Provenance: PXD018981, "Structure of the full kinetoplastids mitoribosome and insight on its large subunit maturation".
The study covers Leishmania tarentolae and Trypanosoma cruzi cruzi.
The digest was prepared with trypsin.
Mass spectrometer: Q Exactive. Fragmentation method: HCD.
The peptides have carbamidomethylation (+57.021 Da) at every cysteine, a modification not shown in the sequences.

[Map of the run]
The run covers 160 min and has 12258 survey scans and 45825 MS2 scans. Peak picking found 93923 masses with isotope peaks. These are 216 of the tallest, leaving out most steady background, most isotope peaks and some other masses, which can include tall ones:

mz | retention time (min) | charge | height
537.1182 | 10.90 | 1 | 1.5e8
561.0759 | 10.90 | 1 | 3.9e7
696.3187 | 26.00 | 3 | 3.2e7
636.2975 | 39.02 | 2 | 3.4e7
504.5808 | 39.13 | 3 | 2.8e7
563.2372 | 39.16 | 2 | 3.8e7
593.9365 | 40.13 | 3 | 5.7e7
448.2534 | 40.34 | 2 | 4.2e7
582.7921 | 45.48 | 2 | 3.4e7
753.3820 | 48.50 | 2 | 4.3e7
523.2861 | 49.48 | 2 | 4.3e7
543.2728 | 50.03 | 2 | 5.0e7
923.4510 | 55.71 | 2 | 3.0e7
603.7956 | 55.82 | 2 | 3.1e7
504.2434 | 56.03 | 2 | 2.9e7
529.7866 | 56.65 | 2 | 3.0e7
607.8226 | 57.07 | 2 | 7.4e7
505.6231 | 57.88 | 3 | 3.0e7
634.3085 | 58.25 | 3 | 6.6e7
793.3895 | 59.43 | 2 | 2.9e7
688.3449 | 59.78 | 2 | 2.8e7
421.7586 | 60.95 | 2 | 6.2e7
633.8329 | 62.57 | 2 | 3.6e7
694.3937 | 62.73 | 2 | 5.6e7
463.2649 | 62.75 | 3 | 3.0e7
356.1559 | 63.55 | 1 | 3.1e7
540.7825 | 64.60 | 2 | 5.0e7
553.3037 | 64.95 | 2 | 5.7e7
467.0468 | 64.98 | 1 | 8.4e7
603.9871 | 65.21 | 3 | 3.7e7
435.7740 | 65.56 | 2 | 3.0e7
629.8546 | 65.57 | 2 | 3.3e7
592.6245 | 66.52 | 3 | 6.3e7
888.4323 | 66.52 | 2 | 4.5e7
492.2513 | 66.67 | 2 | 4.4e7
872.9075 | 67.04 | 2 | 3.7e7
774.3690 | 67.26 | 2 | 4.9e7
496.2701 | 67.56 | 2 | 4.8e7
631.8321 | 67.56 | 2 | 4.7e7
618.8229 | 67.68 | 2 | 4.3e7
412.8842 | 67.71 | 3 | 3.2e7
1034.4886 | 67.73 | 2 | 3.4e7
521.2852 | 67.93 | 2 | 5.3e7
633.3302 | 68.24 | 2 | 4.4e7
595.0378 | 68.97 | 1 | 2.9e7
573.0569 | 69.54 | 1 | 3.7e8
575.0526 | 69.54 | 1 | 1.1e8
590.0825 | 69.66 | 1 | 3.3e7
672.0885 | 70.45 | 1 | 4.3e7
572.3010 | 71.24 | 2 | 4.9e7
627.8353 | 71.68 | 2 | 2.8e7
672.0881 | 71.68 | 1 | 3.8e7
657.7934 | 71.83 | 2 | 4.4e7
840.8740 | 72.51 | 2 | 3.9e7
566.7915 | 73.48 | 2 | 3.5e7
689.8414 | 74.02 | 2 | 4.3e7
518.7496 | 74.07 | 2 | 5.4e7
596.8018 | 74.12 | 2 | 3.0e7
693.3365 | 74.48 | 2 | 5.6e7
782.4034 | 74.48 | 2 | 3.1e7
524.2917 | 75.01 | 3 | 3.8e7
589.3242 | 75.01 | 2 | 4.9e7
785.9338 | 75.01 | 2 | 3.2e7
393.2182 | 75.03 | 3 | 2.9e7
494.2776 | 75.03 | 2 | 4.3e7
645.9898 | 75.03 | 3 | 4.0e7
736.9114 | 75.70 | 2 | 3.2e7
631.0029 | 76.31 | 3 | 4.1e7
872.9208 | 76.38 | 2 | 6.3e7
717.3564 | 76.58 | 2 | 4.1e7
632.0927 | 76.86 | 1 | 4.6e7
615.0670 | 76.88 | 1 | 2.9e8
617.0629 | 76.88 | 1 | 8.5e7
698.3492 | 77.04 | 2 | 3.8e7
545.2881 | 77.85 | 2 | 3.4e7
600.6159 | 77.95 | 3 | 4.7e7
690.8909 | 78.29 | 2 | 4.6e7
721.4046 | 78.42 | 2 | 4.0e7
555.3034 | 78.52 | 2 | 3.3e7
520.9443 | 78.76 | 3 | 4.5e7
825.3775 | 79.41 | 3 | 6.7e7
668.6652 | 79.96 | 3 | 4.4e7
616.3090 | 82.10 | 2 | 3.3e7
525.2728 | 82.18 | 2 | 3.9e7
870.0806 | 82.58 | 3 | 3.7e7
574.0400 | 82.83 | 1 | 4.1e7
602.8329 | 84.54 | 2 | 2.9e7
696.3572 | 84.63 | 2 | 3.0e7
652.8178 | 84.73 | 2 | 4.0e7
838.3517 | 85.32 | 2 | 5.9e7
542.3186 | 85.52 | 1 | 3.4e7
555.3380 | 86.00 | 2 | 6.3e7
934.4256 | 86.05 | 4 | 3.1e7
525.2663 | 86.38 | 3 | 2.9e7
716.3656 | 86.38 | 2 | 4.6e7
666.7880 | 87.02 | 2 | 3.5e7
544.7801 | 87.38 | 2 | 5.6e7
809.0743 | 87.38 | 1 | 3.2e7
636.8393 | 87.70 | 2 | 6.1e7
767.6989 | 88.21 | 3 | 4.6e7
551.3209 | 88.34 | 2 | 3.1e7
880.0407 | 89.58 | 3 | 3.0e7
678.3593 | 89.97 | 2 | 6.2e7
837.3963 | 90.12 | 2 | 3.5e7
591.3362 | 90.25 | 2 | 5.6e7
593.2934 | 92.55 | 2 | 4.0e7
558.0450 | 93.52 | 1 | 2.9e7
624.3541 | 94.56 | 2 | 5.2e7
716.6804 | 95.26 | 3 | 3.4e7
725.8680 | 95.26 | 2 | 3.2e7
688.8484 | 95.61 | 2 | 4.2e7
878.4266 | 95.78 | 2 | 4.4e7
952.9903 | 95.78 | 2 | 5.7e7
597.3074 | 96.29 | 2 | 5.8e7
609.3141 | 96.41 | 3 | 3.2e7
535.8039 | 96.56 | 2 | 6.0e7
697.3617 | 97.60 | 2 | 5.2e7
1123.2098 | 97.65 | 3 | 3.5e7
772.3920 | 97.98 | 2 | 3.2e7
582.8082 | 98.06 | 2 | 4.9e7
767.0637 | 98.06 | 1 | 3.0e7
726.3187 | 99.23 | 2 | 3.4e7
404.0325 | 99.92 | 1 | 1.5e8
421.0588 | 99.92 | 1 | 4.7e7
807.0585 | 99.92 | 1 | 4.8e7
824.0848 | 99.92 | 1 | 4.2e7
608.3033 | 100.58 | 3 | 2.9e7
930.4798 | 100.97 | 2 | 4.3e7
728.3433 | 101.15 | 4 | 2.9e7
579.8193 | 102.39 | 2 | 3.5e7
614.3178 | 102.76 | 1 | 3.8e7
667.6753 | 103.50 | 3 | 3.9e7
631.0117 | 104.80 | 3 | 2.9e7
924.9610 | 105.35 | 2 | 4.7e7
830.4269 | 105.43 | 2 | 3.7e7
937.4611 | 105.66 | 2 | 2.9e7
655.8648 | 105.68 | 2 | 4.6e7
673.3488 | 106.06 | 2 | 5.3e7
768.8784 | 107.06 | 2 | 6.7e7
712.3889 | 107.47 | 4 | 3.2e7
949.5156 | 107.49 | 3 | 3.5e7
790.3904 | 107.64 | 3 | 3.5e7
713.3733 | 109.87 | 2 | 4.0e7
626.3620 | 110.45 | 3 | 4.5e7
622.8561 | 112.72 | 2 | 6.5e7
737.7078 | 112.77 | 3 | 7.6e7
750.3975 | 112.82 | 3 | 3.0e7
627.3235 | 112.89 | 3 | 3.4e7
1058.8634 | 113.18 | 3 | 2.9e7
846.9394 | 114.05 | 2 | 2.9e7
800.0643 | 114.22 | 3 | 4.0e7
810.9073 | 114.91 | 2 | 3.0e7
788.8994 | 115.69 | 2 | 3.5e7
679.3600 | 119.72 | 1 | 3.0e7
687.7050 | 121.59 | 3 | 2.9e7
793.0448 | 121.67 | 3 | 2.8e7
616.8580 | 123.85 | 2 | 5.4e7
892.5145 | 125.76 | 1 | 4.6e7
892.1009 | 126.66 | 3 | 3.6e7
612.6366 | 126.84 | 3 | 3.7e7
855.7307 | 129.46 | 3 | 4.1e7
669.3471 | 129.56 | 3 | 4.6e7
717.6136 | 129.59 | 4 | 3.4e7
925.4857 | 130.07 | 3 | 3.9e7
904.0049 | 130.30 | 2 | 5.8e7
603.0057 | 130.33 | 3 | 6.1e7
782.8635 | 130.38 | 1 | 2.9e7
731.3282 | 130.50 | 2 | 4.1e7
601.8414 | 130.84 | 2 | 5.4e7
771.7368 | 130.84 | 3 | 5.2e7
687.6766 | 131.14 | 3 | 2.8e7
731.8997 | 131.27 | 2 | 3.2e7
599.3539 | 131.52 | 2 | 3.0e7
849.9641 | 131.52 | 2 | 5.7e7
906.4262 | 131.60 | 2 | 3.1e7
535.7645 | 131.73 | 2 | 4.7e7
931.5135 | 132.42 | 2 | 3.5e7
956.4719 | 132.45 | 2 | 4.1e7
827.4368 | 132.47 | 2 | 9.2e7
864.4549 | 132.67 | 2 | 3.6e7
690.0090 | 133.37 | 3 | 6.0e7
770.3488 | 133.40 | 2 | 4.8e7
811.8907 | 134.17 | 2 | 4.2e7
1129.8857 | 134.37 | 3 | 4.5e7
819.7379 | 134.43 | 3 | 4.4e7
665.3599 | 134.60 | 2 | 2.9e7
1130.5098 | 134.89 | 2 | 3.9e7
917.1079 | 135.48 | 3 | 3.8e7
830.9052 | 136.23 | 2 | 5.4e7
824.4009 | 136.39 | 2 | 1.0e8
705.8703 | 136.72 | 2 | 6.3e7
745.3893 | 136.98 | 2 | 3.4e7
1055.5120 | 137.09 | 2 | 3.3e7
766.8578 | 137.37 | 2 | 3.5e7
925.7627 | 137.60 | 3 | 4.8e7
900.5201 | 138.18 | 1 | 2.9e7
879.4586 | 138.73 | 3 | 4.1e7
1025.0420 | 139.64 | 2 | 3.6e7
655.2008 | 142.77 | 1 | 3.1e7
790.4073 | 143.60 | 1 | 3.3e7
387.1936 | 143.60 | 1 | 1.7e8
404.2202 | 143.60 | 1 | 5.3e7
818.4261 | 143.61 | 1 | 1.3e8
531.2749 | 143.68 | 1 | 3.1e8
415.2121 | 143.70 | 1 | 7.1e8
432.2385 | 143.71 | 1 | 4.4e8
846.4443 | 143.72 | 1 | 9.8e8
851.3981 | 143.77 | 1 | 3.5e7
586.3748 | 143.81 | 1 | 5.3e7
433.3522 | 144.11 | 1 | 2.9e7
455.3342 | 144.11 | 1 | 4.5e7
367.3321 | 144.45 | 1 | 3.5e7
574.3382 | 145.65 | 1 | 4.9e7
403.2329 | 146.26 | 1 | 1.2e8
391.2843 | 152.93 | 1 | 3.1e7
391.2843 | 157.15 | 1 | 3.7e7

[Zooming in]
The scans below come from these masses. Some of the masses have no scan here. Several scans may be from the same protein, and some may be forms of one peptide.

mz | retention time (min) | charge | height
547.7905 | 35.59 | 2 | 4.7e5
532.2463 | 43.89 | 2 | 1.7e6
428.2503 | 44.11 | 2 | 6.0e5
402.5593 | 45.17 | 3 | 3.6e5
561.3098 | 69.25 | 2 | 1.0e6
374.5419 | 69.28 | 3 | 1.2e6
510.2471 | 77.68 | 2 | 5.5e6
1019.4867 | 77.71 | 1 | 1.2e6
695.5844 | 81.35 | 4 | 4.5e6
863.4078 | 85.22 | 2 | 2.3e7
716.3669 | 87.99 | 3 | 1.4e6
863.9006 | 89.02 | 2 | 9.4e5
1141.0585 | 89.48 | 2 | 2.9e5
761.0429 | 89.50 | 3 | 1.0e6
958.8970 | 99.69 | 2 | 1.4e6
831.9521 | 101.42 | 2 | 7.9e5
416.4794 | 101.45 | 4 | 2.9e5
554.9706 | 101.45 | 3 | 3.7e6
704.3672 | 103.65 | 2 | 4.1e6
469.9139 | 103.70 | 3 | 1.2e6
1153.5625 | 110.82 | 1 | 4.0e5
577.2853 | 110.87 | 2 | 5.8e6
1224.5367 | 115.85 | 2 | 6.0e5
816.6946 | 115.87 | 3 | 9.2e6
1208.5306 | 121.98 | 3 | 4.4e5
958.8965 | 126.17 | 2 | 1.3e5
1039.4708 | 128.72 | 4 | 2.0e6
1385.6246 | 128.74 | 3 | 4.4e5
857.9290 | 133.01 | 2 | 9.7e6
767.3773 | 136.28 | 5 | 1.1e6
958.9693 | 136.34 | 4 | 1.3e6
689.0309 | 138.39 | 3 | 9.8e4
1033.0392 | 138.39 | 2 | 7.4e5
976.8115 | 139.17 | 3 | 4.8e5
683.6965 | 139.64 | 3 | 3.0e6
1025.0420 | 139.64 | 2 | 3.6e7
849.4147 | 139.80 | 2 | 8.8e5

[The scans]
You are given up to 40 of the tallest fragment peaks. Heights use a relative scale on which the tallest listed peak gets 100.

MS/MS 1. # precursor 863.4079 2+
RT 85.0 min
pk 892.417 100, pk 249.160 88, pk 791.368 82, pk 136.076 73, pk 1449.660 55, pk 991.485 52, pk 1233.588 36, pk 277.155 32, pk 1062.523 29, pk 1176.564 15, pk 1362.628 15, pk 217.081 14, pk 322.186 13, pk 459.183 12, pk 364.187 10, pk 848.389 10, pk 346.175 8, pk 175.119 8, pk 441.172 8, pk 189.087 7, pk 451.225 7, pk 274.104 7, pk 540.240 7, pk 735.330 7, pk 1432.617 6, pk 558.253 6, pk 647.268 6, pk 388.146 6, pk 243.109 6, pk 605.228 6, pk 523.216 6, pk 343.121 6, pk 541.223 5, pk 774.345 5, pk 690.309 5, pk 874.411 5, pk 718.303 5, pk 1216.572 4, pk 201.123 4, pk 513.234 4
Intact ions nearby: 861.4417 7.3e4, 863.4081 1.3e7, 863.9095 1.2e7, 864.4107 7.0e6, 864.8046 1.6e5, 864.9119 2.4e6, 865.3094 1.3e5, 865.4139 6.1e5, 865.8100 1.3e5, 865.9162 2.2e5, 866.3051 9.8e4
Proposed sequence: YISEGNAVTPNEEFR
How sure: 99%
Protein: Uncharacterized protein (LtaPh_3028000, A0A640KTM2)
Peak identities:
136.076  immonium Y
175.119  y1
189.087  internal-SE-28
201.123  internal-IS
217.081  internal-SE
243.109  internal-GNA
249.160  a2
274.104  internal-SEG
277.155  b2
322.186  y2
346.175  b3-18
364.187  b3
388.146  internal-SEGN
451.225  y3
647.268  b6-17
718.303  b7-17
735.330  b7
774.345  y6-17
791.368  y6
874.411  y7-18
892.417  y7
991.485  y8
1062.523  y9
1176.564  y10
1233.588  y11
1362.628  y12
1449.660  y13

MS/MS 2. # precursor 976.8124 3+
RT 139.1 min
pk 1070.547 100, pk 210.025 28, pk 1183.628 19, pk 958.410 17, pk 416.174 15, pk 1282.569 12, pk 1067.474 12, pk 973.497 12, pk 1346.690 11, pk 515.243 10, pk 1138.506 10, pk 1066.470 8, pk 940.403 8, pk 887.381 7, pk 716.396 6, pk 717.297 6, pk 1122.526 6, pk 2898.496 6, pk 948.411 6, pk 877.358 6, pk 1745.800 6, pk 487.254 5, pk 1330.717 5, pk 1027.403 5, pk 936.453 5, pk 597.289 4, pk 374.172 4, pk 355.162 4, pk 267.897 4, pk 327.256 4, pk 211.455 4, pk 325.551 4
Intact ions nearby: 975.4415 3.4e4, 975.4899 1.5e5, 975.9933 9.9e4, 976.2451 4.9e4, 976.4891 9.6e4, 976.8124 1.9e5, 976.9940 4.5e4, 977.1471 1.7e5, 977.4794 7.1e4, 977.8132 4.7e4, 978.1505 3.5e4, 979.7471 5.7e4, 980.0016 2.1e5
Proposed sequence: TGIQDLGHNWCWLYLPGAEELAIDR isolated at M+1
How sure: 90%
Protein: Uncharacterized protein (LtaPh_3028000, A0A640KTM2)
Peak identities:
355.162  internal-PGAE
487.254  y9(2+)
515.243  b5
597.289  internal-PGAEEL
716.396  y6
936.453  b9
973.497  y9
1070.547  y10
1122.526  b10
1183.628  y11
1282.569  b11
1346.690  y12

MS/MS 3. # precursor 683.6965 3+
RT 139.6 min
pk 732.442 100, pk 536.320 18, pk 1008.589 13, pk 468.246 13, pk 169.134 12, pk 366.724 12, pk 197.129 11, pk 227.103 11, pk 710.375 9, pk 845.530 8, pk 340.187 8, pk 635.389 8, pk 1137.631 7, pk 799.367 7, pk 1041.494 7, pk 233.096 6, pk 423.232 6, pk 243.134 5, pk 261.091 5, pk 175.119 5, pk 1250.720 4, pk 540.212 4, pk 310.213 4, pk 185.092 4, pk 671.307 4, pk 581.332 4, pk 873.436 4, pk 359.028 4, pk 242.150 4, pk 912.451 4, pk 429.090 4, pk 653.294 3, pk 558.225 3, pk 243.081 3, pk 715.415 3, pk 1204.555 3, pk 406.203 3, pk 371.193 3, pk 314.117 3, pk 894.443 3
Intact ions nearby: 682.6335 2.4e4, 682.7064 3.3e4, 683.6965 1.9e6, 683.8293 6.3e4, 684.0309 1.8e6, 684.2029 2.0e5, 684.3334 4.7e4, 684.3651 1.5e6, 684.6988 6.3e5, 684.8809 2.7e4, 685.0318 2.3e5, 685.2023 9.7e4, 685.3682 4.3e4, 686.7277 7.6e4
Proposed sequence: EMAPELQLEYIPVIFTR
How sure: 99%
Protein: Uncharacterized protein (LtaPh_3028000, A0A640KTM2)
Peak identities:
169.134  internal-PV-28
175.119  y1
197.129  internal-PV
227.103  internal-PE
233.096  a2
242.150  internal-LQ
243.081  b2-18
243.134  internal-EL
261.091  b2
310.213  internal-IPV
314.117  b3-18
340.187  internal-PEL
366.724  y6(2+)
371.193  internal-ELQ
423.232  y3
468.246  internal-PELQ
536.320  y4
540.212  b5-18
558.225  b5
581.332  internal-PELQL
635.389  y5
653.294  b6-18
671.307  b6
710.375  internal-PELQLE
715.415  y6-17
732.442  y6
799.367  b7
845.530  y7
894.443  b8-18
912.451  b8
1008.589  y8
1041.494  b9
1137.631  y9
1204.555  b10
1250.720  y10

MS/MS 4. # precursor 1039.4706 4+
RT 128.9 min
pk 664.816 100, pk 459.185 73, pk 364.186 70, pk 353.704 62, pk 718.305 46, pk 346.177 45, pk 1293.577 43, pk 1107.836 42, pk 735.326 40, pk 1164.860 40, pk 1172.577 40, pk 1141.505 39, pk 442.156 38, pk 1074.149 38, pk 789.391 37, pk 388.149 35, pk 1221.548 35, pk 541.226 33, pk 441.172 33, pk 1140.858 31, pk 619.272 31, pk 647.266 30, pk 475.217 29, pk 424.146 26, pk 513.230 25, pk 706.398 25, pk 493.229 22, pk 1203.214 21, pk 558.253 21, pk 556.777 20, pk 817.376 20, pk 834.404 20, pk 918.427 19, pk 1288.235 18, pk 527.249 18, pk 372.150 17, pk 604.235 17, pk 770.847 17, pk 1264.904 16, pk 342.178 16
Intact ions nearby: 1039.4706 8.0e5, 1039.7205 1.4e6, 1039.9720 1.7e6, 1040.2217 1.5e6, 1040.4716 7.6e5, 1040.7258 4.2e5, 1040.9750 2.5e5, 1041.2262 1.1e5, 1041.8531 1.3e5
Proposed sequence: YISEGNAVTPNEEFRQGVWCYNPDSEQYDRFVER
How sure: 90%
Protein: Uncharacterized protein (LtaPh_3028000, A0A640KTM2)
Peak identities:
342.178  internal-GNAV
346.177  b3-18
353.704  y5(2+)
364.186  b3
372.150  internal-EGNA
388.149  internal-SEGN
475.217  b4-18
493.229  b4
556.777  y8(2+)
647.266  b6-17
664.816  y10(2+)
706.398  y5
718.305  b7-17
735.326  b7
770.847  y12(2+)
817.376  b8-17
834.404  b8
918.427  b16(2+)
1074.149  y25(3+)
1107.836  y26(3+)
1140.858  y27(3+)
1221.548  y30(3+)
1293.577  y32(3+)

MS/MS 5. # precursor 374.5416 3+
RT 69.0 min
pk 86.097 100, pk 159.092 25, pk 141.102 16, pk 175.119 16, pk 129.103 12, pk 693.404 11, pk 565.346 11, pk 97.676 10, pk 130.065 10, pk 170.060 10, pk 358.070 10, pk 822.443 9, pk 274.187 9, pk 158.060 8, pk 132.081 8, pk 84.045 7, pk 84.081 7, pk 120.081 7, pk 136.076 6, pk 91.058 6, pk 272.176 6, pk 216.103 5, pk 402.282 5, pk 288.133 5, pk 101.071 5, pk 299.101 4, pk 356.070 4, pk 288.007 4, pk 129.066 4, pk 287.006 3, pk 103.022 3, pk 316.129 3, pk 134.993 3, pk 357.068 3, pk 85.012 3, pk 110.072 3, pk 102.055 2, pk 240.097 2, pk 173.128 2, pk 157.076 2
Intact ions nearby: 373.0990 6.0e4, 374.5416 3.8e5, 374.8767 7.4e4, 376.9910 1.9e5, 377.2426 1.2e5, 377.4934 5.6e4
Proposed sequence: LWEQYKVR
How sure: 99%
Protein: Uncharacterized protein (LtaPh_3028000, A0A640KTM2)
Peak identities:
84.045  immonium E-18
84.081  immonium K-17
86.097  immonium L/I
101.071  immonium Q
102.055  immonium E
136.076  immonium Y
159.092  immonium W
175.119  y1
272.176  a2
274.187  y2
288.133  internal-WE-28
316.129  internal-WE
402.282  y3
565.346  y4
693.404  y5
822.443  y6

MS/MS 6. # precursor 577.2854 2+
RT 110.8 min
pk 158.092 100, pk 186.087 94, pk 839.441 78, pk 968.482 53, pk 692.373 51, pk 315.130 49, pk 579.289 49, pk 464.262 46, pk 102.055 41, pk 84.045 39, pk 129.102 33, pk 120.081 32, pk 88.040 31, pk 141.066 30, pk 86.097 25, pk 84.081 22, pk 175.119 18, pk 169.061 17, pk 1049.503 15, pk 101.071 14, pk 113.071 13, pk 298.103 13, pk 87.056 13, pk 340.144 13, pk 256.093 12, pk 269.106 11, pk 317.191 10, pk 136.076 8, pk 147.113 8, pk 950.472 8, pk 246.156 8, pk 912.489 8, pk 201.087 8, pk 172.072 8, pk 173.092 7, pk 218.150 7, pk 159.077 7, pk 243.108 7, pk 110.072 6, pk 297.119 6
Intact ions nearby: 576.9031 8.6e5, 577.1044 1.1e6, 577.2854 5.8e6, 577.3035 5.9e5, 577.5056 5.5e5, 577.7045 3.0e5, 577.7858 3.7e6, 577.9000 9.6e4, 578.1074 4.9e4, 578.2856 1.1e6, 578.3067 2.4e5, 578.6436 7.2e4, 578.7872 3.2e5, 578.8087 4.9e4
Proposed sequence: NAEFLDFAAR
How sure: 99%
Protein: Uncharacterized protein (LtaPh_3028000, A0A640KTM2)
Peak identities:
84.045  immonium E-18
86.097  immonium L/I
87.056  a1
88.040  immonium D
102.055  immonium E
120.081  immonium F
158.092  a2
169.061  b2-17
173.092  internal-AE-28
175.119  y1
186.087  b2
201.087  internal-AE
246.156  y2
297.119  b3-18
298.103  b3-17
315.130  b3
317.191  y3
464.262  y4
579.289  y5
692.373  y6
839.441  y7
950.472  y8-18
968.482  y8

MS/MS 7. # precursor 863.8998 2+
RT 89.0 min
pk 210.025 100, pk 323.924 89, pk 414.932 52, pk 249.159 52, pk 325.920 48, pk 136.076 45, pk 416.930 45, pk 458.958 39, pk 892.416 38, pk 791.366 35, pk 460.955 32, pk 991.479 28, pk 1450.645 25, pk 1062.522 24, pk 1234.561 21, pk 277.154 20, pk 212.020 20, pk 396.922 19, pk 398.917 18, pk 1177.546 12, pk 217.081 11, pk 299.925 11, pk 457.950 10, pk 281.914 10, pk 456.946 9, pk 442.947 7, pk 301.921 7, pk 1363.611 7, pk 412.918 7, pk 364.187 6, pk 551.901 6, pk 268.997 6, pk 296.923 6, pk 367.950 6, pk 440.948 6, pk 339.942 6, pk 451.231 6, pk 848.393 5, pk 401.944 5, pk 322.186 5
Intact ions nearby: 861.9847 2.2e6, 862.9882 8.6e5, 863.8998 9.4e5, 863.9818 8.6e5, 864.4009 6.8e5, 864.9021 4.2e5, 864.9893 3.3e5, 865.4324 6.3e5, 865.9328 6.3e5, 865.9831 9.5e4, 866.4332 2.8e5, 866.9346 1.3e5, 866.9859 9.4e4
Against scan 1, this peptide measures about 0.98 Da heavier. Shared peaks include scan 1's b2, b3, y2, y3, y6, y7, y8 and y9. Moved by the same mass: scan 1's y10 to 1177.546, y11 to 1234.561, y12 to 1363.611, y13 to 1450.645.
Proposed sequence: YISEGN[Deamidated]AVTPNEEFR
How sure: 99%
Protein: Uncharacterized protein (LtaPh_3028000, A0A640KTM2)
Peak identities:
136.076  immonium Y
249.159  a2
277.154  b2
322.186  y2
364.187  b3
451.231  y3
791.366  y6
892.416  y7
991.479  y8
1062.522  y9
1177.546  y10
1234.561  y11
1363.611  y12
1450.645  y13

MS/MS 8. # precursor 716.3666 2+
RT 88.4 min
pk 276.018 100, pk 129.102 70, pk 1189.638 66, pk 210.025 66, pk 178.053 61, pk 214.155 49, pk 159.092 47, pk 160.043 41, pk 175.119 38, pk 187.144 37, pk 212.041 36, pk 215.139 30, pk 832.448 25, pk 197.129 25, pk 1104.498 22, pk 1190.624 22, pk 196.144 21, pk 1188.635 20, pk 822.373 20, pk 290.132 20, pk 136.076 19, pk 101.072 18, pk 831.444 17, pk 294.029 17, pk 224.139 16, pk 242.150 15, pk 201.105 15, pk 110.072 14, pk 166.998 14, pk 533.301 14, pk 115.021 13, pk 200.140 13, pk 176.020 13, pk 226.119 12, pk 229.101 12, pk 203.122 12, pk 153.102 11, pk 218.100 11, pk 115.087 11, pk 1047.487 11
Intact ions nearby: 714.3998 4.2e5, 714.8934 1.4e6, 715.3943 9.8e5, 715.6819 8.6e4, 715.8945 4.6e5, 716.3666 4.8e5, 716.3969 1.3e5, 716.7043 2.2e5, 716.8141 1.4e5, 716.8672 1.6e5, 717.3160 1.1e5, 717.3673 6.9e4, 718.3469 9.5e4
Proposed sequence: TILGPQGGFAGEER
How sure: 90%
Protein: Uncharacterized protein (LtaPh_3028000, A0A640KTM2)
Peak identities:
101.072  immonium Q
175.119  y1
187.144  a2
197.129  b2-18
215.139  b2
822.373  y8
1047.487  y10
1104.498  y11

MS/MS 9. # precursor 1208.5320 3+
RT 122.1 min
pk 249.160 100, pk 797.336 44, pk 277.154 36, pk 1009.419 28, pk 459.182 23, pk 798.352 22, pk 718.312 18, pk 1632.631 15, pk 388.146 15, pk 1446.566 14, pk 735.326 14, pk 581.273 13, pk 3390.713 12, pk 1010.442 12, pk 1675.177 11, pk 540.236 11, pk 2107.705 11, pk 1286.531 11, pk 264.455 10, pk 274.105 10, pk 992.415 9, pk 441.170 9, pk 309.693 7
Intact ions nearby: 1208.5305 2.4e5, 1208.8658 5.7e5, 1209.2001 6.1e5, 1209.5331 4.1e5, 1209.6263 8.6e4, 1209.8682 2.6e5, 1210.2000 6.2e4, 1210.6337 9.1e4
Proposed sequence: YISEGNAVTPNEEFRQGVWCYNPDSEQYDR
How sure: 90%
Protein: Uncharacterized protein (LtaPh_3028000, A0A640KTM2)
Peak identities:
249.160  a2
274.105  internal-SEG
277.154  b2
388.146  internal-SEGN
581.273  y4
718.312  b7-17
735.326  b7
797.336  y6
992.415  y8-17
1009.419  y8
1286.531  y10
1446.566  y11
1632.631  y12

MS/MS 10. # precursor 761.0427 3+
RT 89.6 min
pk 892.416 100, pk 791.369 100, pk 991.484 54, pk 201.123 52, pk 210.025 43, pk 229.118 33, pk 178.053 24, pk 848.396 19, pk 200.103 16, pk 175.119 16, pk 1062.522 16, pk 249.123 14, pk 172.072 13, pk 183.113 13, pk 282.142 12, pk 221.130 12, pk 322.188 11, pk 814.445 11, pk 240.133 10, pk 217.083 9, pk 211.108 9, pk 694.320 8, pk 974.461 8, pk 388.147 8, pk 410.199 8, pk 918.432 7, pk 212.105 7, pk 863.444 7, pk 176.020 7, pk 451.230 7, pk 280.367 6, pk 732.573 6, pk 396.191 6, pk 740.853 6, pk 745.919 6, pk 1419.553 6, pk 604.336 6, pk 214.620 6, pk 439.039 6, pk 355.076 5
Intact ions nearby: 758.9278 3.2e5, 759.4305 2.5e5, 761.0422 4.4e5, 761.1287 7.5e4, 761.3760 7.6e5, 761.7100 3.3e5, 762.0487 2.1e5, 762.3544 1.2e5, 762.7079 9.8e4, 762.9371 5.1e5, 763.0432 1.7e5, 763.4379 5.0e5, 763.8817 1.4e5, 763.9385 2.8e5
Relative to scan 1, the neutral mass is about 555.31 Da heavier. Recurring here: scan 1's y1, y2, y3, y6, y7, y8 and y9.
Proposed sequence: EVAQKYISEGNAVTPNEEFR
How sure: 90%
Protein: Uncharacterized protein (LtaPh_3028000, A0A640KTM2)
Peak identities:
172.072  internal-GN
175.119  y1
200.103  internal-AQ
201.123  a2
211.108  b2-18
212.105  internal-PN
217.083  internal-SE
229.118  b2
282.142  b3-18
322.188  y2
388.147  internal-SEGN
396.191  y6(2+)
410.199  b4-18
451.230  y3
694.320  y5
791.369  y6
814.445  b7-18
892.416  y7
974.461  y8-17
991.484  y8
1062.522  y9

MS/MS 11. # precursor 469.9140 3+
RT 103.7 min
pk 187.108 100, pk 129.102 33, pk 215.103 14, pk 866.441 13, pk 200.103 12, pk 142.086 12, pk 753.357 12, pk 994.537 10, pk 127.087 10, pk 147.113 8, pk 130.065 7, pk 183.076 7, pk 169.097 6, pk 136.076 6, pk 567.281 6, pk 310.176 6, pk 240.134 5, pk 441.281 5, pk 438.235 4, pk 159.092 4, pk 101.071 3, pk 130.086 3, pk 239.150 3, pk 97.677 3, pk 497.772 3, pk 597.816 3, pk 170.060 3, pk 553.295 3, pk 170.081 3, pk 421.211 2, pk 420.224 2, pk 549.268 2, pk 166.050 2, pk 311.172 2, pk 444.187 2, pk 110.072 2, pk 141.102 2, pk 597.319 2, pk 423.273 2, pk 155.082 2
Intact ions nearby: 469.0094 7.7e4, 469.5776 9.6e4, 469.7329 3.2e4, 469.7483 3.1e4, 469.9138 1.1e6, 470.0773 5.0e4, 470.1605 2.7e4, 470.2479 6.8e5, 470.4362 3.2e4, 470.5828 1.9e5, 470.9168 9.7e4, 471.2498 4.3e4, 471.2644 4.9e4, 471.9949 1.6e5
Proposed sequence: DVAQKLWEQYK
How sure: 99%
Protein: Uncharacterized protein (LtaPh_3028000, A0A640KTM2)
Peak identities:
101.071  immonium Q
129.102  y1-18
130.086  y1-17
136.076  immonium Y
147.113  y1
159.092  immonium W
187.108  a2
200.103  internal-AQ
215.103  b2
310.176  y2
420.224  y3-18
421.211  y3-17
438.235  y3
441.281  internal-AQKL
444.187  internal-WEQ
497.772  y7(2+)
549.268  y4-18
567.281  y4
597.319  y9(2+)
753.357  y5
866.441  y6
994.537  y7

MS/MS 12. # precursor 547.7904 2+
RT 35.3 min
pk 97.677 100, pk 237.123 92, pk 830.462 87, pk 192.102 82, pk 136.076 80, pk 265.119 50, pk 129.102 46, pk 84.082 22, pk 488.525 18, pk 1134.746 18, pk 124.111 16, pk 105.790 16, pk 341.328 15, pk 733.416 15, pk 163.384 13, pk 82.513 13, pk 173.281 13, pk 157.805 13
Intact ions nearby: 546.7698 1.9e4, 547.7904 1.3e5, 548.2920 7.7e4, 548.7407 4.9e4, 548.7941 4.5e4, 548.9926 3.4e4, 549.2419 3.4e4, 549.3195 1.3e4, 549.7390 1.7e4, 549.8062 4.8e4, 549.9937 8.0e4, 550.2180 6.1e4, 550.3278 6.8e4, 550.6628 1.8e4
Proposed sequence: YTPAVVSTEK
How sure: 60%
Protein: Uncharacterized protein (LtaPh_2816500, A0A640KKH3), if the peptide is right
Peak identities:
84.082  immonium K-17
129.102  y1-18
136.076  immonium Y
237.123  a2
265.119  b2
733.416  y7
830.462  y8

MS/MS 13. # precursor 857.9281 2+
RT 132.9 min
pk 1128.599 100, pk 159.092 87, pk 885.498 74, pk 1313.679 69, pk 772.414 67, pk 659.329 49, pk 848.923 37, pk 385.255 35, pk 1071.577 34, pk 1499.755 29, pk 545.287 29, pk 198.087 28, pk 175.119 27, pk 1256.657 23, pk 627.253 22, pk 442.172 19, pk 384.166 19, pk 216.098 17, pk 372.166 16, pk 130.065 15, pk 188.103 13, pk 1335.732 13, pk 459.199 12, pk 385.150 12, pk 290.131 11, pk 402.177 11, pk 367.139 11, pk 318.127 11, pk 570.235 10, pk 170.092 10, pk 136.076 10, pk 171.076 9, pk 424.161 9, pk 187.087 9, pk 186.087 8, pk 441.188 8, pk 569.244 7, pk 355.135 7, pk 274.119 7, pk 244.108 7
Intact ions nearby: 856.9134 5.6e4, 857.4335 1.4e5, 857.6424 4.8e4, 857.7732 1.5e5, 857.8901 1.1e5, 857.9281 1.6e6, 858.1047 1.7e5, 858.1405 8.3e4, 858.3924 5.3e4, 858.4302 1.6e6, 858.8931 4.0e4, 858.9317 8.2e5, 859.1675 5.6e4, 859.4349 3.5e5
Proposed sequence: QSWGQGWLLNCPLR
How sure: 99%
Protein: Uncharacterized protein (LtaPh_3028000, A0A640KTM2)
Peak identities:
159.092  immonium W
175.119  y1
186.087  internal-GQ
188.103  a2
198.087  b2-18
216.098  b2
244.108  internal-WG
274.119  internal-SW
372.166  internal-WGQ
384.166  b3-18
385.150  b3-17
385.255  y3
402.177  b3
441.188  b4-18
442.172  b4-17
459.199  b4
545.287  y4
569.244  b5-18
570.235  b5-17
627.253  b6-17
659.329  y5
772.414  y6
848.923  p-18(2+)
885.498  y7
1071.577  y8
1128.599  y9
1256.657  y10
1313.679  y11
1499.755  y12

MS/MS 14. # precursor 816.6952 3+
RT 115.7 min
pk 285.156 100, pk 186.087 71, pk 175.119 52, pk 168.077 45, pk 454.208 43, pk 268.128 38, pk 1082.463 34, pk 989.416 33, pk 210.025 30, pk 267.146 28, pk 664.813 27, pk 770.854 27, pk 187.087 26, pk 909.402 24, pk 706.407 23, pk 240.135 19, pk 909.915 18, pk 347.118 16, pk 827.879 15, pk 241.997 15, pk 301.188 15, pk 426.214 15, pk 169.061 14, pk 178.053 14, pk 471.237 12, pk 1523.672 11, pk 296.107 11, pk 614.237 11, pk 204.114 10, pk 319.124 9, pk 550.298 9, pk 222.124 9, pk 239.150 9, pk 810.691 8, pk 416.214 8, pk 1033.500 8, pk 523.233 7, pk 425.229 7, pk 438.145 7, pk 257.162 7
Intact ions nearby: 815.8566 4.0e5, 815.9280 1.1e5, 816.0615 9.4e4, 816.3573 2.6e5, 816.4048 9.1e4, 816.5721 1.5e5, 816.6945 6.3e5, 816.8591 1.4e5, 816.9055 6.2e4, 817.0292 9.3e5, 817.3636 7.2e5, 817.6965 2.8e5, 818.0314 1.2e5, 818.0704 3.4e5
Compared with scan 4, the neutral mass is about 1706.79 Da lighter. Recurring here: scan 4's y5, y10(2+) and y12(2+).
Proposed sequence: QGVWCYNPDSEQYDRFVER
How sure: 99%
Protein: Uncharacterized protein (LtaPh_3028000, A0A640KTM2)
Peak identities:
168.077  b2-18
169.061  b2-17
175.119  y1
186.087  b2
257.162  a3
267.146  b3-18
268.128  b3-17
285.156  b3
319.124  internal-WC-28
347.118  internal-WC
438.145  internal-CYN
454.208  b4-17
471.237  b4
550.298  y4
614.237  b5-17
664.813  y10(2+)
706.407  y5
770.854  y12(2+)
810.691  p-18(3+)
827.879  y13(2+)
909.402  y14(2+)
989.416  y15(2+)
1082.463  y16(2+)
1523.672  y12-17

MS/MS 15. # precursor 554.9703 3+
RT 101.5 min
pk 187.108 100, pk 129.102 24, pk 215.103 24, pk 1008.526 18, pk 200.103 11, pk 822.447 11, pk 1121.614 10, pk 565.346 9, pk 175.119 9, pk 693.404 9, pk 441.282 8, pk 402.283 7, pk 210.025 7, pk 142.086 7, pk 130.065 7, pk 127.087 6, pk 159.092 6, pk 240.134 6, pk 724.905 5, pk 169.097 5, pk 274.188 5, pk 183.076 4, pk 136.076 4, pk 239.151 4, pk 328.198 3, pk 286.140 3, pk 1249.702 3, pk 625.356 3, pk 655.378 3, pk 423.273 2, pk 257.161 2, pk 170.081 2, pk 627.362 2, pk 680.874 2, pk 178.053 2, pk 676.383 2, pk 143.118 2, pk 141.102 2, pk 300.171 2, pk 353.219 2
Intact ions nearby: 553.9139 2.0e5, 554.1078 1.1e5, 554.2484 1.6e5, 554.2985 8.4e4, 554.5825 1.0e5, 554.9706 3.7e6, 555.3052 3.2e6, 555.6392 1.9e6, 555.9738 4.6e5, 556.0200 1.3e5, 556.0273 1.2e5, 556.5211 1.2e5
Against scan 11, this peptide measures about 255.17 Da heavier. The peaks in common include scan 11's b2. Moved by the same mass: that scan's y1 to 402.283 (y3 here), y2 to 565.346 (y4 here), y3 to 693.404 (y5 here), y4 to 822.447 (y6 here), y5 to 1008.526 (y7 here).
Proposed sequence: DVAQKLWEQYKVR
How sure: 99%
Protein: Uncharacterized protein (LtaPh_3028000, A0A640KTM2)
Peak identities:
136.076  immonium Y
159.092  immonium W
175.119  y1
187.108  a2
200.103  internal-AQ
215.103  b2
257.161  y2-17
274.188  y2
286.140  b3
300.171  internal-LW
328.198  internal-AQK
402.283  y3
441.282  internal-AQKL
565.346  y4
625.356  y9(2+)
655.378  b6
676.383  y5-17
680.874  y10-17(2+)
693.404  y5
724.905  y11(2+)
822.447  y6
1008.526  y7
1121.614  y8
1249.702  y9

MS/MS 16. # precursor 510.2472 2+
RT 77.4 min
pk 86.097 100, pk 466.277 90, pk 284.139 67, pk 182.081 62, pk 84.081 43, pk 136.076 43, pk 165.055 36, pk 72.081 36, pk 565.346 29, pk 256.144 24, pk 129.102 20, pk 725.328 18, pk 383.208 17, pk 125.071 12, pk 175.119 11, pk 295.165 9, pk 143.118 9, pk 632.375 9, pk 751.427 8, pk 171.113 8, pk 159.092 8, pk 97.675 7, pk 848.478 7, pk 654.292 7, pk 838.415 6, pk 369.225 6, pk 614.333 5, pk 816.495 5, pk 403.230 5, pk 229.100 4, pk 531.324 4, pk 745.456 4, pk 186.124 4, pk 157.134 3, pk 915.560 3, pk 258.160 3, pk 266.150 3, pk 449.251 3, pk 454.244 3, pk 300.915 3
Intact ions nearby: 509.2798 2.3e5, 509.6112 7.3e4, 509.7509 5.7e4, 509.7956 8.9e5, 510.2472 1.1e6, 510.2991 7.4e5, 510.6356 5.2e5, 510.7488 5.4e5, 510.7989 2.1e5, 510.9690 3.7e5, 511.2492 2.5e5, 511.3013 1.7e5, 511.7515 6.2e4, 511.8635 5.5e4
Proposed sequence: KMSSYGALY
How sure: 90%
Protein: Uncharacterized protein (LtaPh_3028000, A0A640KTM2)
Peak identities:
84.081  immonium K-17
86.097  immonium L/I
136.076  immonium Y
182.081  y1
295.165  y2
654.292  b6
725.328  b7
838.415  b8
Likely interfering peptide: VAPWVPPPR/2 at m/z 509.80, with b2 171.113, y1 175.119, y3 369.225, b4 454.244, y4 466.277, y5 565.346, y6 751.427, y7 848.478

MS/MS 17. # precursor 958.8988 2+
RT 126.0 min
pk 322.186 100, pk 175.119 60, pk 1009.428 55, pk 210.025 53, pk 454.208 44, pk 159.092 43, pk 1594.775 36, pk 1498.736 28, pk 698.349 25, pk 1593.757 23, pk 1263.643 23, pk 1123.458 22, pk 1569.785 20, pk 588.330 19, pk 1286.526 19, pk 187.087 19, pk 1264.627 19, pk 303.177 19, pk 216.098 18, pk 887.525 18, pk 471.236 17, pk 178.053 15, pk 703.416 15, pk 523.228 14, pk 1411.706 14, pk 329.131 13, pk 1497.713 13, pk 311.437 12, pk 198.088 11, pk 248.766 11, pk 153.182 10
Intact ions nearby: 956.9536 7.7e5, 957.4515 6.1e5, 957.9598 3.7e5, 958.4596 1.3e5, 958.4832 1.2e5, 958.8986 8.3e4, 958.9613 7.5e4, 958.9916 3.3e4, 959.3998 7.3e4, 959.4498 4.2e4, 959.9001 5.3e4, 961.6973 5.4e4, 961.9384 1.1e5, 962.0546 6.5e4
Proposed sequence: QGVWCYNPDSEQYDR
How sure: 90%
Protein: Uncharacterized protein (LtaPh_3028000, A0A640KTM2)
Peak identities:
159.092  immonium W
175.119  y1
454.208  b4-17
471.236  b4
1009.428  y8
1123.458  y9
1286.526  y10

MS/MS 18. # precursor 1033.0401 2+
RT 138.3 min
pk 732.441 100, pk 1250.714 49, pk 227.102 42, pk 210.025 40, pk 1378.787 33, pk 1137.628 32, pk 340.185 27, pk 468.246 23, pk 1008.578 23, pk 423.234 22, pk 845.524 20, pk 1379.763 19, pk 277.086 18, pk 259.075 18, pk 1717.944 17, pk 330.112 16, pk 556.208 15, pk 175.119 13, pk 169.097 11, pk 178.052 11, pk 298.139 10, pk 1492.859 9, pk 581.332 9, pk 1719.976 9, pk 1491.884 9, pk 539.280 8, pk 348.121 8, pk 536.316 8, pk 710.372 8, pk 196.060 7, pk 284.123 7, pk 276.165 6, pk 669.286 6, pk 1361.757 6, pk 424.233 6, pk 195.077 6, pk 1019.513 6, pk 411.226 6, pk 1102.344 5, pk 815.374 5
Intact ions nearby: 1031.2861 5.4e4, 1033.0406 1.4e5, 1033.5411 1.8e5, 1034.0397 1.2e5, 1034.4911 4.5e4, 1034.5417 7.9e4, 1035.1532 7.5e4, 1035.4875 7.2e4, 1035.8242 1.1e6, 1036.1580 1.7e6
Compared with scan 3, this peptide measures about 16.00 Da heavier. Recurring here: that scan's y1, y3, y4, y6, y7, y8, y9 and y10. Moved by the same mass: that scan's b2 to 277.086, b7 to 815.374.
Proposed sequence: EM[Oxidation]APELQLEYIPVIFTR
How sure: 99%
Protein: Uncharacterized protein (LtaPh_3028000, A0A640KTM2)
Peak identities:
169.097  internal-AP
175.119  y1
227.102  internal-PE
259.075  b2-18
276.165  y2
277.086  b2
284.123  b3-64
298.139  internal-APE
330.112  b3-18
340.185  internal-PEL
348.121  b3
411.226  internal-APEL
423.234  y3
468.246  internal-PELQ
536.316  y4
556.208  b5-18
581.332  internal-PELQL
669.286  b6-18
710.372  internal-PELQLE
732.441  y6
815.374  b7
845.524  y7
1008.578  y8
1137.628  y9
1250.714  y10
1361.757  y11-17
1378.787  y11
1491.884  y12
1717.944  y14

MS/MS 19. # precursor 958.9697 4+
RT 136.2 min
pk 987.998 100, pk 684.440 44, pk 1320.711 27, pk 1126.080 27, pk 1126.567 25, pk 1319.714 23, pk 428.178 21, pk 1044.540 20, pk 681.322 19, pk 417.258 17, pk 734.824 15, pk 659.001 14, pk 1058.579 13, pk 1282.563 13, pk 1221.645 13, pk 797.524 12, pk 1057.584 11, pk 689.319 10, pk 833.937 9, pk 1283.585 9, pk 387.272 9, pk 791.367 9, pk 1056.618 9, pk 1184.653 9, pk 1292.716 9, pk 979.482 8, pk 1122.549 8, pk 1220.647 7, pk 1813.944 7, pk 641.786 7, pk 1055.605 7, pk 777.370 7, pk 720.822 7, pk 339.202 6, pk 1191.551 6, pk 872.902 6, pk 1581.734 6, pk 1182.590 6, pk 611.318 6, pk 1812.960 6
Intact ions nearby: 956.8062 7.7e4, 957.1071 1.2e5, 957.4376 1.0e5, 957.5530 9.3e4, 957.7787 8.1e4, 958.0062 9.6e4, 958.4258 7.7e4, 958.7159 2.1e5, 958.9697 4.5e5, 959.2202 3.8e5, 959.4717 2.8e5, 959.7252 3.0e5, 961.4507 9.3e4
Proposed sequence: TGIQDLGHNWCWLYLPGAEELAIDREVYDNKR isolated at M+1
How sure: 60%
Protein: Uncharacterized protein (LtaPh_3028000, A0A640KTM2), if the peptide is right
Peak identities:
339.202  internal-LPGA
417.258  y3
641.786  b11(2+)
659.001  y17(3+)
734.824  b12(2+)
791.367  b13(2+)
872.902  b14(2+)
979.482  y17-17(2+)
987.998  y17(2+)
1044.540  y18(2+)
1126.080  y19(2+)
1282.563  b11
1581.734  b13

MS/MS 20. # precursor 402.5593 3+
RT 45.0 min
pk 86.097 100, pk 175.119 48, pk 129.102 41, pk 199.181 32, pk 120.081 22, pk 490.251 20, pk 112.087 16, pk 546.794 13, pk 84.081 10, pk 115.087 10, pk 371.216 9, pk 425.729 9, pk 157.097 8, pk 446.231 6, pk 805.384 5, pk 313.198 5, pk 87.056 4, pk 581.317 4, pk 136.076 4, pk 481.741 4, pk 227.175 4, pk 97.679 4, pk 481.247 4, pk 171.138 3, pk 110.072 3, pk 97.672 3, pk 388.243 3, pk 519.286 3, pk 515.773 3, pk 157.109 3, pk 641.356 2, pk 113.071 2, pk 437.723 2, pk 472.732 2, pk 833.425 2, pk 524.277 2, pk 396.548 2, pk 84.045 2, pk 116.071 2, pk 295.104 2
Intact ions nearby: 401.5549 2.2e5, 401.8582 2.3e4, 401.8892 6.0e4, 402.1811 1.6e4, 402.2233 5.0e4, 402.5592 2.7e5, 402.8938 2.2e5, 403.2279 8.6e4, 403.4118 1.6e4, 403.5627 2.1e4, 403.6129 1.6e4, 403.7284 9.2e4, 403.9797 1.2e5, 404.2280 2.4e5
Proposed sequence: LIEFREKDR
How sure: 98%
Protein: Uncharacterized protein (LtaPh_3028000, A0A640KTM2)
Peak identities:
84.045  immonium E-18
84.081  immonium K-17
86.097  immonium L/I
112.087  immonium R-17
120.081  immonium F
157.109  y1-18
175.119  y1
199.181  a2
227.175  b2
425.729  y6(2+)
481.247  y7-18(2+)
481.741  y7-17(2+)
490.251  y7(2+)
546.794  y8(2+)
833.425  y6-17

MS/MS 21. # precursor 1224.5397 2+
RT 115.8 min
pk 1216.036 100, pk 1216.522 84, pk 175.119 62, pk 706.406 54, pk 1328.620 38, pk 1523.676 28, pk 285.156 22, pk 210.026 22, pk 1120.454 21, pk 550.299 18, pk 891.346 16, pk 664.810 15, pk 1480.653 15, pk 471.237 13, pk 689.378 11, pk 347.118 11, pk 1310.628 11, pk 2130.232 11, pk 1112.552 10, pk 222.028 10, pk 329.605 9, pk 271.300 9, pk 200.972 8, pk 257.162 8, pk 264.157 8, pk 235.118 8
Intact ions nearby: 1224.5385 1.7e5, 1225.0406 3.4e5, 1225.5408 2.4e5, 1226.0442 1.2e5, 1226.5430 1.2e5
The same neutral mass as scan 14, at another charge and at about the same time. The peaks in common include scan 14's b3, b4, y1, y4, y5 and y10(2+).
Proposed sequence: QGVWCYNPDSEQYDRFVER
How sure: 90%
Protein: Uncharacterized protein (LtaPh_3028000, A0A640KTM2)
Peak identities:
175.119  y1
257.162  a3
285.156  b3
347.118  internal-WC
471.237  b4
550.299  y4
664.810  y10(2+)
689.378  y5-17
706.406  y5
891.346  b7-17
1112.552  y8
1120.454  b9
1216.036  p-17(2+)
1310.628  y10-18
1328.620  y10
1523.676  y12-17

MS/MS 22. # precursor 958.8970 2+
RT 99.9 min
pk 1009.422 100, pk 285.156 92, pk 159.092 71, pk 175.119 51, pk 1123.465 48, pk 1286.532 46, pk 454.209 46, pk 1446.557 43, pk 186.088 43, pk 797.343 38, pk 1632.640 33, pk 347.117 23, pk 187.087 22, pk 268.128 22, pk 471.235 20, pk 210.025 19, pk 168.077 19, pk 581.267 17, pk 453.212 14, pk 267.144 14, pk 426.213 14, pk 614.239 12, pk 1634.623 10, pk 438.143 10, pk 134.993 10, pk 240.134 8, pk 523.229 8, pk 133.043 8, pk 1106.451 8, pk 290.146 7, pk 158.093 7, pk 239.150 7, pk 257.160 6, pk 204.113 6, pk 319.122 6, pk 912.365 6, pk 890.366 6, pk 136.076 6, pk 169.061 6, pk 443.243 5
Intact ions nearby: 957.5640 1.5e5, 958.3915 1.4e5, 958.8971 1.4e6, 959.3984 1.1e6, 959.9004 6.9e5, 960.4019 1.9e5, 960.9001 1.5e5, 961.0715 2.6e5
Same precursor as scan 17, but 26 min earlier. Recurring here: scan 17's b4, y1, y8, y9 and y10.
Proposed sequence: QGVWCYNPDSEQYDR
How sure: 99%
Protein: Uncharacterized protein (LtaPh_3028000, A0A640KTM2)
Peak identities:
133.043  immonium C(cam)
136.076  immonium Y
158.093  a2
159.092  immonium W
168.077  b2-18
169.061  b2-17
175.119  y1
186.088  b2
257.160  a3
267.144  b3-18
268.128  b3-17
285.156  b3
290.146  y2
319.122  internal-WC-28
347.117  internal-WC
438.143  internal-CYN
443.243  a4
453.212  y3
454.209  b4-17
471.235  b4
581.267  y4
614.239  b5-17
797.343  y6
890.366  b7-18
912.365  y7
1009.422  y8
1123.465  y9
1286.532  y10
1446.557  y11
1632.640  y12

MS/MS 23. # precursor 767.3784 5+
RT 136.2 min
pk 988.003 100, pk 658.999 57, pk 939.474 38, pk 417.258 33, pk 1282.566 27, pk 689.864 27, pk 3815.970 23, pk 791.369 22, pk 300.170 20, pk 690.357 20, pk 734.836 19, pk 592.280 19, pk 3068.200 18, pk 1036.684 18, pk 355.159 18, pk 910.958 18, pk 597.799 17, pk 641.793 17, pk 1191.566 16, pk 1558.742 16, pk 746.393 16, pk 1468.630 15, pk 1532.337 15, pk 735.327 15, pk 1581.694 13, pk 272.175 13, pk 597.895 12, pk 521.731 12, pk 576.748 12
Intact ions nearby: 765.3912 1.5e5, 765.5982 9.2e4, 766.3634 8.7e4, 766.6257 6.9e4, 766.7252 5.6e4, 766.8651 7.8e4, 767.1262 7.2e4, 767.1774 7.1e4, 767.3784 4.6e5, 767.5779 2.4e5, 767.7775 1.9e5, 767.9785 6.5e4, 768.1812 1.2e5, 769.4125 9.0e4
Proposed sequence: TGIQDLGHNWCWLYLPGAEELAIDREVYDNKR isolated at M+1
How sure: 90%
Protein: Uncharacterized protein (LtaPh_3028000, A0A640KTM2)
Peak identities:
272.175  internal-WL-28
300.170  internal-WL
417.258  y3
597.799  y9(2+)
641.793  b11(2+)
658.999  y17(3+)
689.864  y11(2+)
734.836  b12(2+)
746.393  y12(2+)
791.369  b13(2+)
910.958  y15(2+)
939.474  y16(2+)
988.003  y17(2+)
1282.566  b11
1468.630  b12

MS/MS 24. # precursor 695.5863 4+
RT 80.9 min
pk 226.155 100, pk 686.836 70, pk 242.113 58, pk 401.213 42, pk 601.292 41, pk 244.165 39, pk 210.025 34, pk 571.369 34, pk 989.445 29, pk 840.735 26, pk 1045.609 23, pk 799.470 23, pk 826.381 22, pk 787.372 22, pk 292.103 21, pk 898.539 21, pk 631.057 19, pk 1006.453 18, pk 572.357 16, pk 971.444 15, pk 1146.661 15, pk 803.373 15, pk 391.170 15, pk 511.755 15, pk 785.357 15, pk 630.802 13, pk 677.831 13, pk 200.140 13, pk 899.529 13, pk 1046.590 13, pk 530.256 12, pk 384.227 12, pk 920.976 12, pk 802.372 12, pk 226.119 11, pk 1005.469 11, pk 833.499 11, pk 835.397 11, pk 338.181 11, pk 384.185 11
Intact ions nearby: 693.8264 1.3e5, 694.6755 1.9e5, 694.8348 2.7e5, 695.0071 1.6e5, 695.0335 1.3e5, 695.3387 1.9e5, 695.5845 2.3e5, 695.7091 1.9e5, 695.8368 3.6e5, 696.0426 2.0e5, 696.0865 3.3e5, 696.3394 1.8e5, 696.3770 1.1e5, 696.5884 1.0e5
Proposed sequence: unknown

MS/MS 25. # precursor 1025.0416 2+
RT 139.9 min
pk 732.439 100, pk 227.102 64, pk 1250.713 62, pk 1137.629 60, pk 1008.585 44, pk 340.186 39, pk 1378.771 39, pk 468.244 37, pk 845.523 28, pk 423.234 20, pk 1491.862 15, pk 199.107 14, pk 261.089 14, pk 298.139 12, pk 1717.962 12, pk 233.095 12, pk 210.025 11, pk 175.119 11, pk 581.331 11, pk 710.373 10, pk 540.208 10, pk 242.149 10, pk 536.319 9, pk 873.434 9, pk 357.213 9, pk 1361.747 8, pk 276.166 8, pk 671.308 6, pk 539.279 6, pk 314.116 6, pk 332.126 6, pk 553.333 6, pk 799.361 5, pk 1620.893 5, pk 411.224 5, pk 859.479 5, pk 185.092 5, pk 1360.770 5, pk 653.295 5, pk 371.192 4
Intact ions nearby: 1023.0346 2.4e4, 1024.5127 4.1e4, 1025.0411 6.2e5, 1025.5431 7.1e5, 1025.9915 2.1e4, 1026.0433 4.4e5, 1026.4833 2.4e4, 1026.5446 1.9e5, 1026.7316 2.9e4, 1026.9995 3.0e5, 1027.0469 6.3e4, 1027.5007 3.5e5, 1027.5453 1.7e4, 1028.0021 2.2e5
Same neutral mass as scan 3, in a different charge state and at about the same time. The peaks in common include that scan's y1, y3, y4, y6, y7, y8, y9 and y10.
Proposed sequence: EMAPELQLEYIPVIFTR
How sure: 99%
Protein: Uncharacterized protein (LtaPh_3028000, A0A640KTM2)
Peak identities:
175.119  y1
199.107  internal-PE-28
227.102  internal-PE
233.095  a2
242.149  internal-LQ
261.089  b2
276.166  y2
298.139  internal-APE
314.116  b3-18
332.126  b3
340.186  internal-PEL
371.192  internal-ELQ
411.224  internal-APEL
423.234  y3
468.244  internal-PELQ
536.319  y4
540.208  b5-18
581.331  internal-PELQL
653.295  b6-18
671.308  b6
710.373  internal-PELQLE
732.439  y6
799.361  b7
845.523  y7
859.479  y14(2+)
1008.585  y8
1137.629  y9
1250.713  y10
1360.770  y11-18
1361.747  y11-17
1378.771  y11
1491.862  y12
1620.893  y13
1717.962  y14

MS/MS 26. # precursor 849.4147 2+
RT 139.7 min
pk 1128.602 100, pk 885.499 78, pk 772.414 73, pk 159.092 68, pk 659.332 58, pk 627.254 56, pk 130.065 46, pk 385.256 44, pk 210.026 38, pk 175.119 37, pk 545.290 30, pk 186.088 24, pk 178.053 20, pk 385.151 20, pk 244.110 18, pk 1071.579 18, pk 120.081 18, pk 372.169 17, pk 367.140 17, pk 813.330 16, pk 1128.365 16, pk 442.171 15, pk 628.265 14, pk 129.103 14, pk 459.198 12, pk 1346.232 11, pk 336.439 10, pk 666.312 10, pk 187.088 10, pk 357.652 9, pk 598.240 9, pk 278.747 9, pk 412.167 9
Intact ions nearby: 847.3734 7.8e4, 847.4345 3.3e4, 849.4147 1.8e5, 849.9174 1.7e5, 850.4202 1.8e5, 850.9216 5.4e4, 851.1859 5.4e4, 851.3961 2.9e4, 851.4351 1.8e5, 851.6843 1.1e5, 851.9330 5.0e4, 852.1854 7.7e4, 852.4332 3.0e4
Against scan 13, the neutral mass is about 17.03 Da lighter. Recurring here: scan 13's y1, y3, y4, y5, y6, y7, y8 and y9. Shifted by that mass: that scan's b3 to 385.151, b4 to 442.171.
Proposed sequence: [Gln->pyro-Glu]-QSWGQGWLLNCPLR
How sure: 99%
Protein: Uncharacterized protein (LtaPh_3028000, A0A640KTM2)
Peak identities:
159.092  immonium W
175.119  y1
186.088  internal-GQ
244.110  internal-WG
367.140  b3-18
372.169  internal-WGQ
385.151  b3
385.256  y3
442.171  b4
459.198  internal-SWGQ
545.290  y4
627.254  b6
659.332  y5
772.414  y6
813.330  b7
885.499  y7
1071.579  y8
1128.602  y9

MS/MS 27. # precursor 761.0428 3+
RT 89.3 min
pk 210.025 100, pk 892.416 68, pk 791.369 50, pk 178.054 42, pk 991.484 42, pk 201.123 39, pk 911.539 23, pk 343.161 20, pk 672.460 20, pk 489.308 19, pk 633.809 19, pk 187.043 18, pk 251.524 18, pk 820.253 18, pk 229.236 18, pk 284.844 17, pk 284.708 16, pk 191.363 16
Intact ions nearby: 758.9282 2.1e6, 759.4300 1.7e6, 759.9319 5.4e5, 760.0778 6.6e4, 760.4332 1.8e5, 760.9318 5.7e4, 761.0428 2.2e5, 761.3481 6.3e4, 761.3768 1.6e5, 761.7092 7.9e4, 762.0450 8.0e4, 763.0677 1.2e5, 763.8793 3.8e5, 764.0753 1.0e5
The same precursor as scan 10 and at about the same time. The peaks in common include that scan's y6, y7 and y8.
Proposed sequence: EVAQKYISEGNAVTPNEEFR
How sure: 60%
Protein: Uncharacterized protein (LtaPh_3028000, A0A640KTM2), if the peptide is right
Peak identities:
201.123  a2
791.369  y6
892.416  y7
991.484  y8

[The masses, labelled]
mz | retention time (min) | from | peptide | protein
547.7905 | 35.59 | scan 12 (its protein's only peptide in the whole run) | YTPAVVSTEK (uncertain) | Uncharacterized protein (A0A640KKH3), if the peptide is right (rests on one peptide)
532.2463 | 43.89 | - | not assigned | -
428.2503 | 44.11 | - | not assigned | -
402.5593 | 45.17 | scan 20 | LIEFREKDR | Uncharacterized protein (A0A640KTM2)
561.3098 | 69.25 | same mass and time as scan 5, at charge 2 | LWEQYKVR | Uncharacterized protein (A0A640KTM2)
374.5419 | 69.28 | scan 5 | LWEQYKVR | Uncharacterized protein (A0A640KTM2)
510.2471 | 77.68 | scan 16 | KMSSYGALY | Uncharacterized protein (A0A640KTM2)
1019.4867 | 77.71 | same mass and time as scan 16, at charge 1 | KMSSYGALY | Uncharacterized protein (A0A640KTM2)
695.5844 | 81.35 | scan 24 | not assigned | -
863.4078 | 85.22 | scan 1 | YISEGNAVTPNEEFR | Uncharacterized protein (A0A640KTM2)
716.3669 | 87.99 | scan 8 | TILGPQGGFAGEER | Uncharacterized protein (A0A640KTM2)
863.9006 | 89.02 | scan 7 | YISEGN[Deamidated]AVTPNEEFR | Uncharacterized protein (A0A640KTM2)
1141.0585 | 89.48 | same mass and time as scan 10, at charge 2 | EVAQKYISEGNAVTPNEEFR | Uncharacterized protein (A0A640KTM2)
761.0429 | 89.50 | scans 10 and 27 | EVAQKYISEGNAVTPNEEFR | Uncharacterized protein (A0A640KTM2)
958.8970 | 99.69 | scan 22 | QGVWCYNPDSEQYDR | Uncharacterized protein (A0A640KTM2)
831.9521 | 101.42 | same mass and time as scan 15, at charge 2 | DVAQKLWEQYKVR | Uncharacterized protein (A0A640KTM2)
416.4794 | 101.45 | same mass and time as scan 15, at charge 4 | DVAQKLWEQYKVR | Uncharacterized protein (A0A640KTM2)
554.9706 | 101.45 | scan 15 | DVAQKLWEQYKVR | Uncharacterized protein (A0A640KTM2)
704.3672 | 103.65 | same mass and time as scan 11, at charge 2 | DVAQKLWEQYK | Uncharacterized protein (A0A640KTM2)
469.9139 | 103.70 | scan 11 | DVAQKLWEQYK | Uncharacterized protein (A0A640KTM2)
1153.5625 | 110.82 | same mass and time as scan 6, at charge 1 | NAEFLDFAAR | Uncharacterized protein (A0A640KTM2)
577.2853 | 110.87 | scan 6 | NAEFLDFAAR | Uncharacterized protein (A0A640KTM2)
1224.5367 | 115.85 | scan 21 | QGVWCYNPDSEQYDRFVER | Uncharacterized protein (A0A640KTM2)
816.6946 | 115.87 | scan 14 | QGVWCYNPDSEQYDRFVER | Uncharacterized protein (A0A640KTM2)
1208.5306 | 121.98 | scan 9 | YISEGNAVTPNEEFRQGVWCYNPDSEQYDR | Uncharacterized protein (A0A640KTM2)
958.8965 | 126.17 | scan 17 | QGVWCYNPDSEQYDR | Uncharacterized protein (A0A640KTM2)
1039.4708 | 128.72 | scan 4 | YISEGNAVTPNEEFRQGVWCYNPDSEQYDRFVER | Uncharacterized protein (A0A640KTM2)
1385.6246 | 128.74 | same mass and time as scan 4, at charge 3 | YISEGNAVTPNEEFRQGVWCYNPDSEQYDRFVER | Uncharacterized protein (A0A640KTM2)
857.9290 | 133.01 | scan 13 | QSWGQGWLLNCPLR | Uncharacterized protein (A0A640KTM2)
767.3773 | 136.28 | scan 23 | TGIQDLGHNWCWLYLPGAEELAIDREVYDNKR isolated at M+1 | Uncharacterized protein (A0A640KTM2)
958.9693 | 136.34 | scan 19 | TGIQDLGHNWCWLYLPGAEELAIDREVYDNKR isolated at M+1 (uncertain) | Uncharacterized protein (A0A640KTM2), if the peptide is right
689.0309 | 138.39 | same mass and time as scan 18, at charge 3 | EM[Oxidation]APELQLEYIPVIFTR | Uncharacterized protein (A0A640KTM2)
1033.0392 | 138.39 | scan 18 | EM[Oxidation]APELQLEYIPVIFTR | Uncharacterized protein (A0A640KTM2)
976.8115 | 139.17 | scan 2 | TGIQDLGHNWCWLYLPGAEELAIDR isolated at M+1 | Uncharacterized protein (A0A640KTM2)
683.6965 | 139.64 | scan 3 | EMAPELQLEYIPVIFTR | Uncharacterized protein (A0A640KTM2)
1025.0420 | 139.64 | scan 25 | EMAPELQLEYIPVIFTR | Uncharacterized protein (A0A640KTM2)
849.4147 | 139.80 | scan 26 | [Gln->pyro-Glu]-QSWGQGWLLNCPLR | Uncharacterized protein (A0A640KTM2)

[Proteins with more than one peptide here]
- Scans 1, 2, 3, 4, 5, 6, 7, 8, 9, 10, 11, 13, 14, 15, 16, 17, 18, 20, 21, 22, 23, 25 and 26: 17 peptides of Uncharacterized protein (LtaPh_3028000, A0A640KTM2). These scans cover residues 10-40, 45-93, 114-127, 130-142, 147-155, 157-188 and 197-205 of its 205 residues. Scans 19 and 27 may belong here too.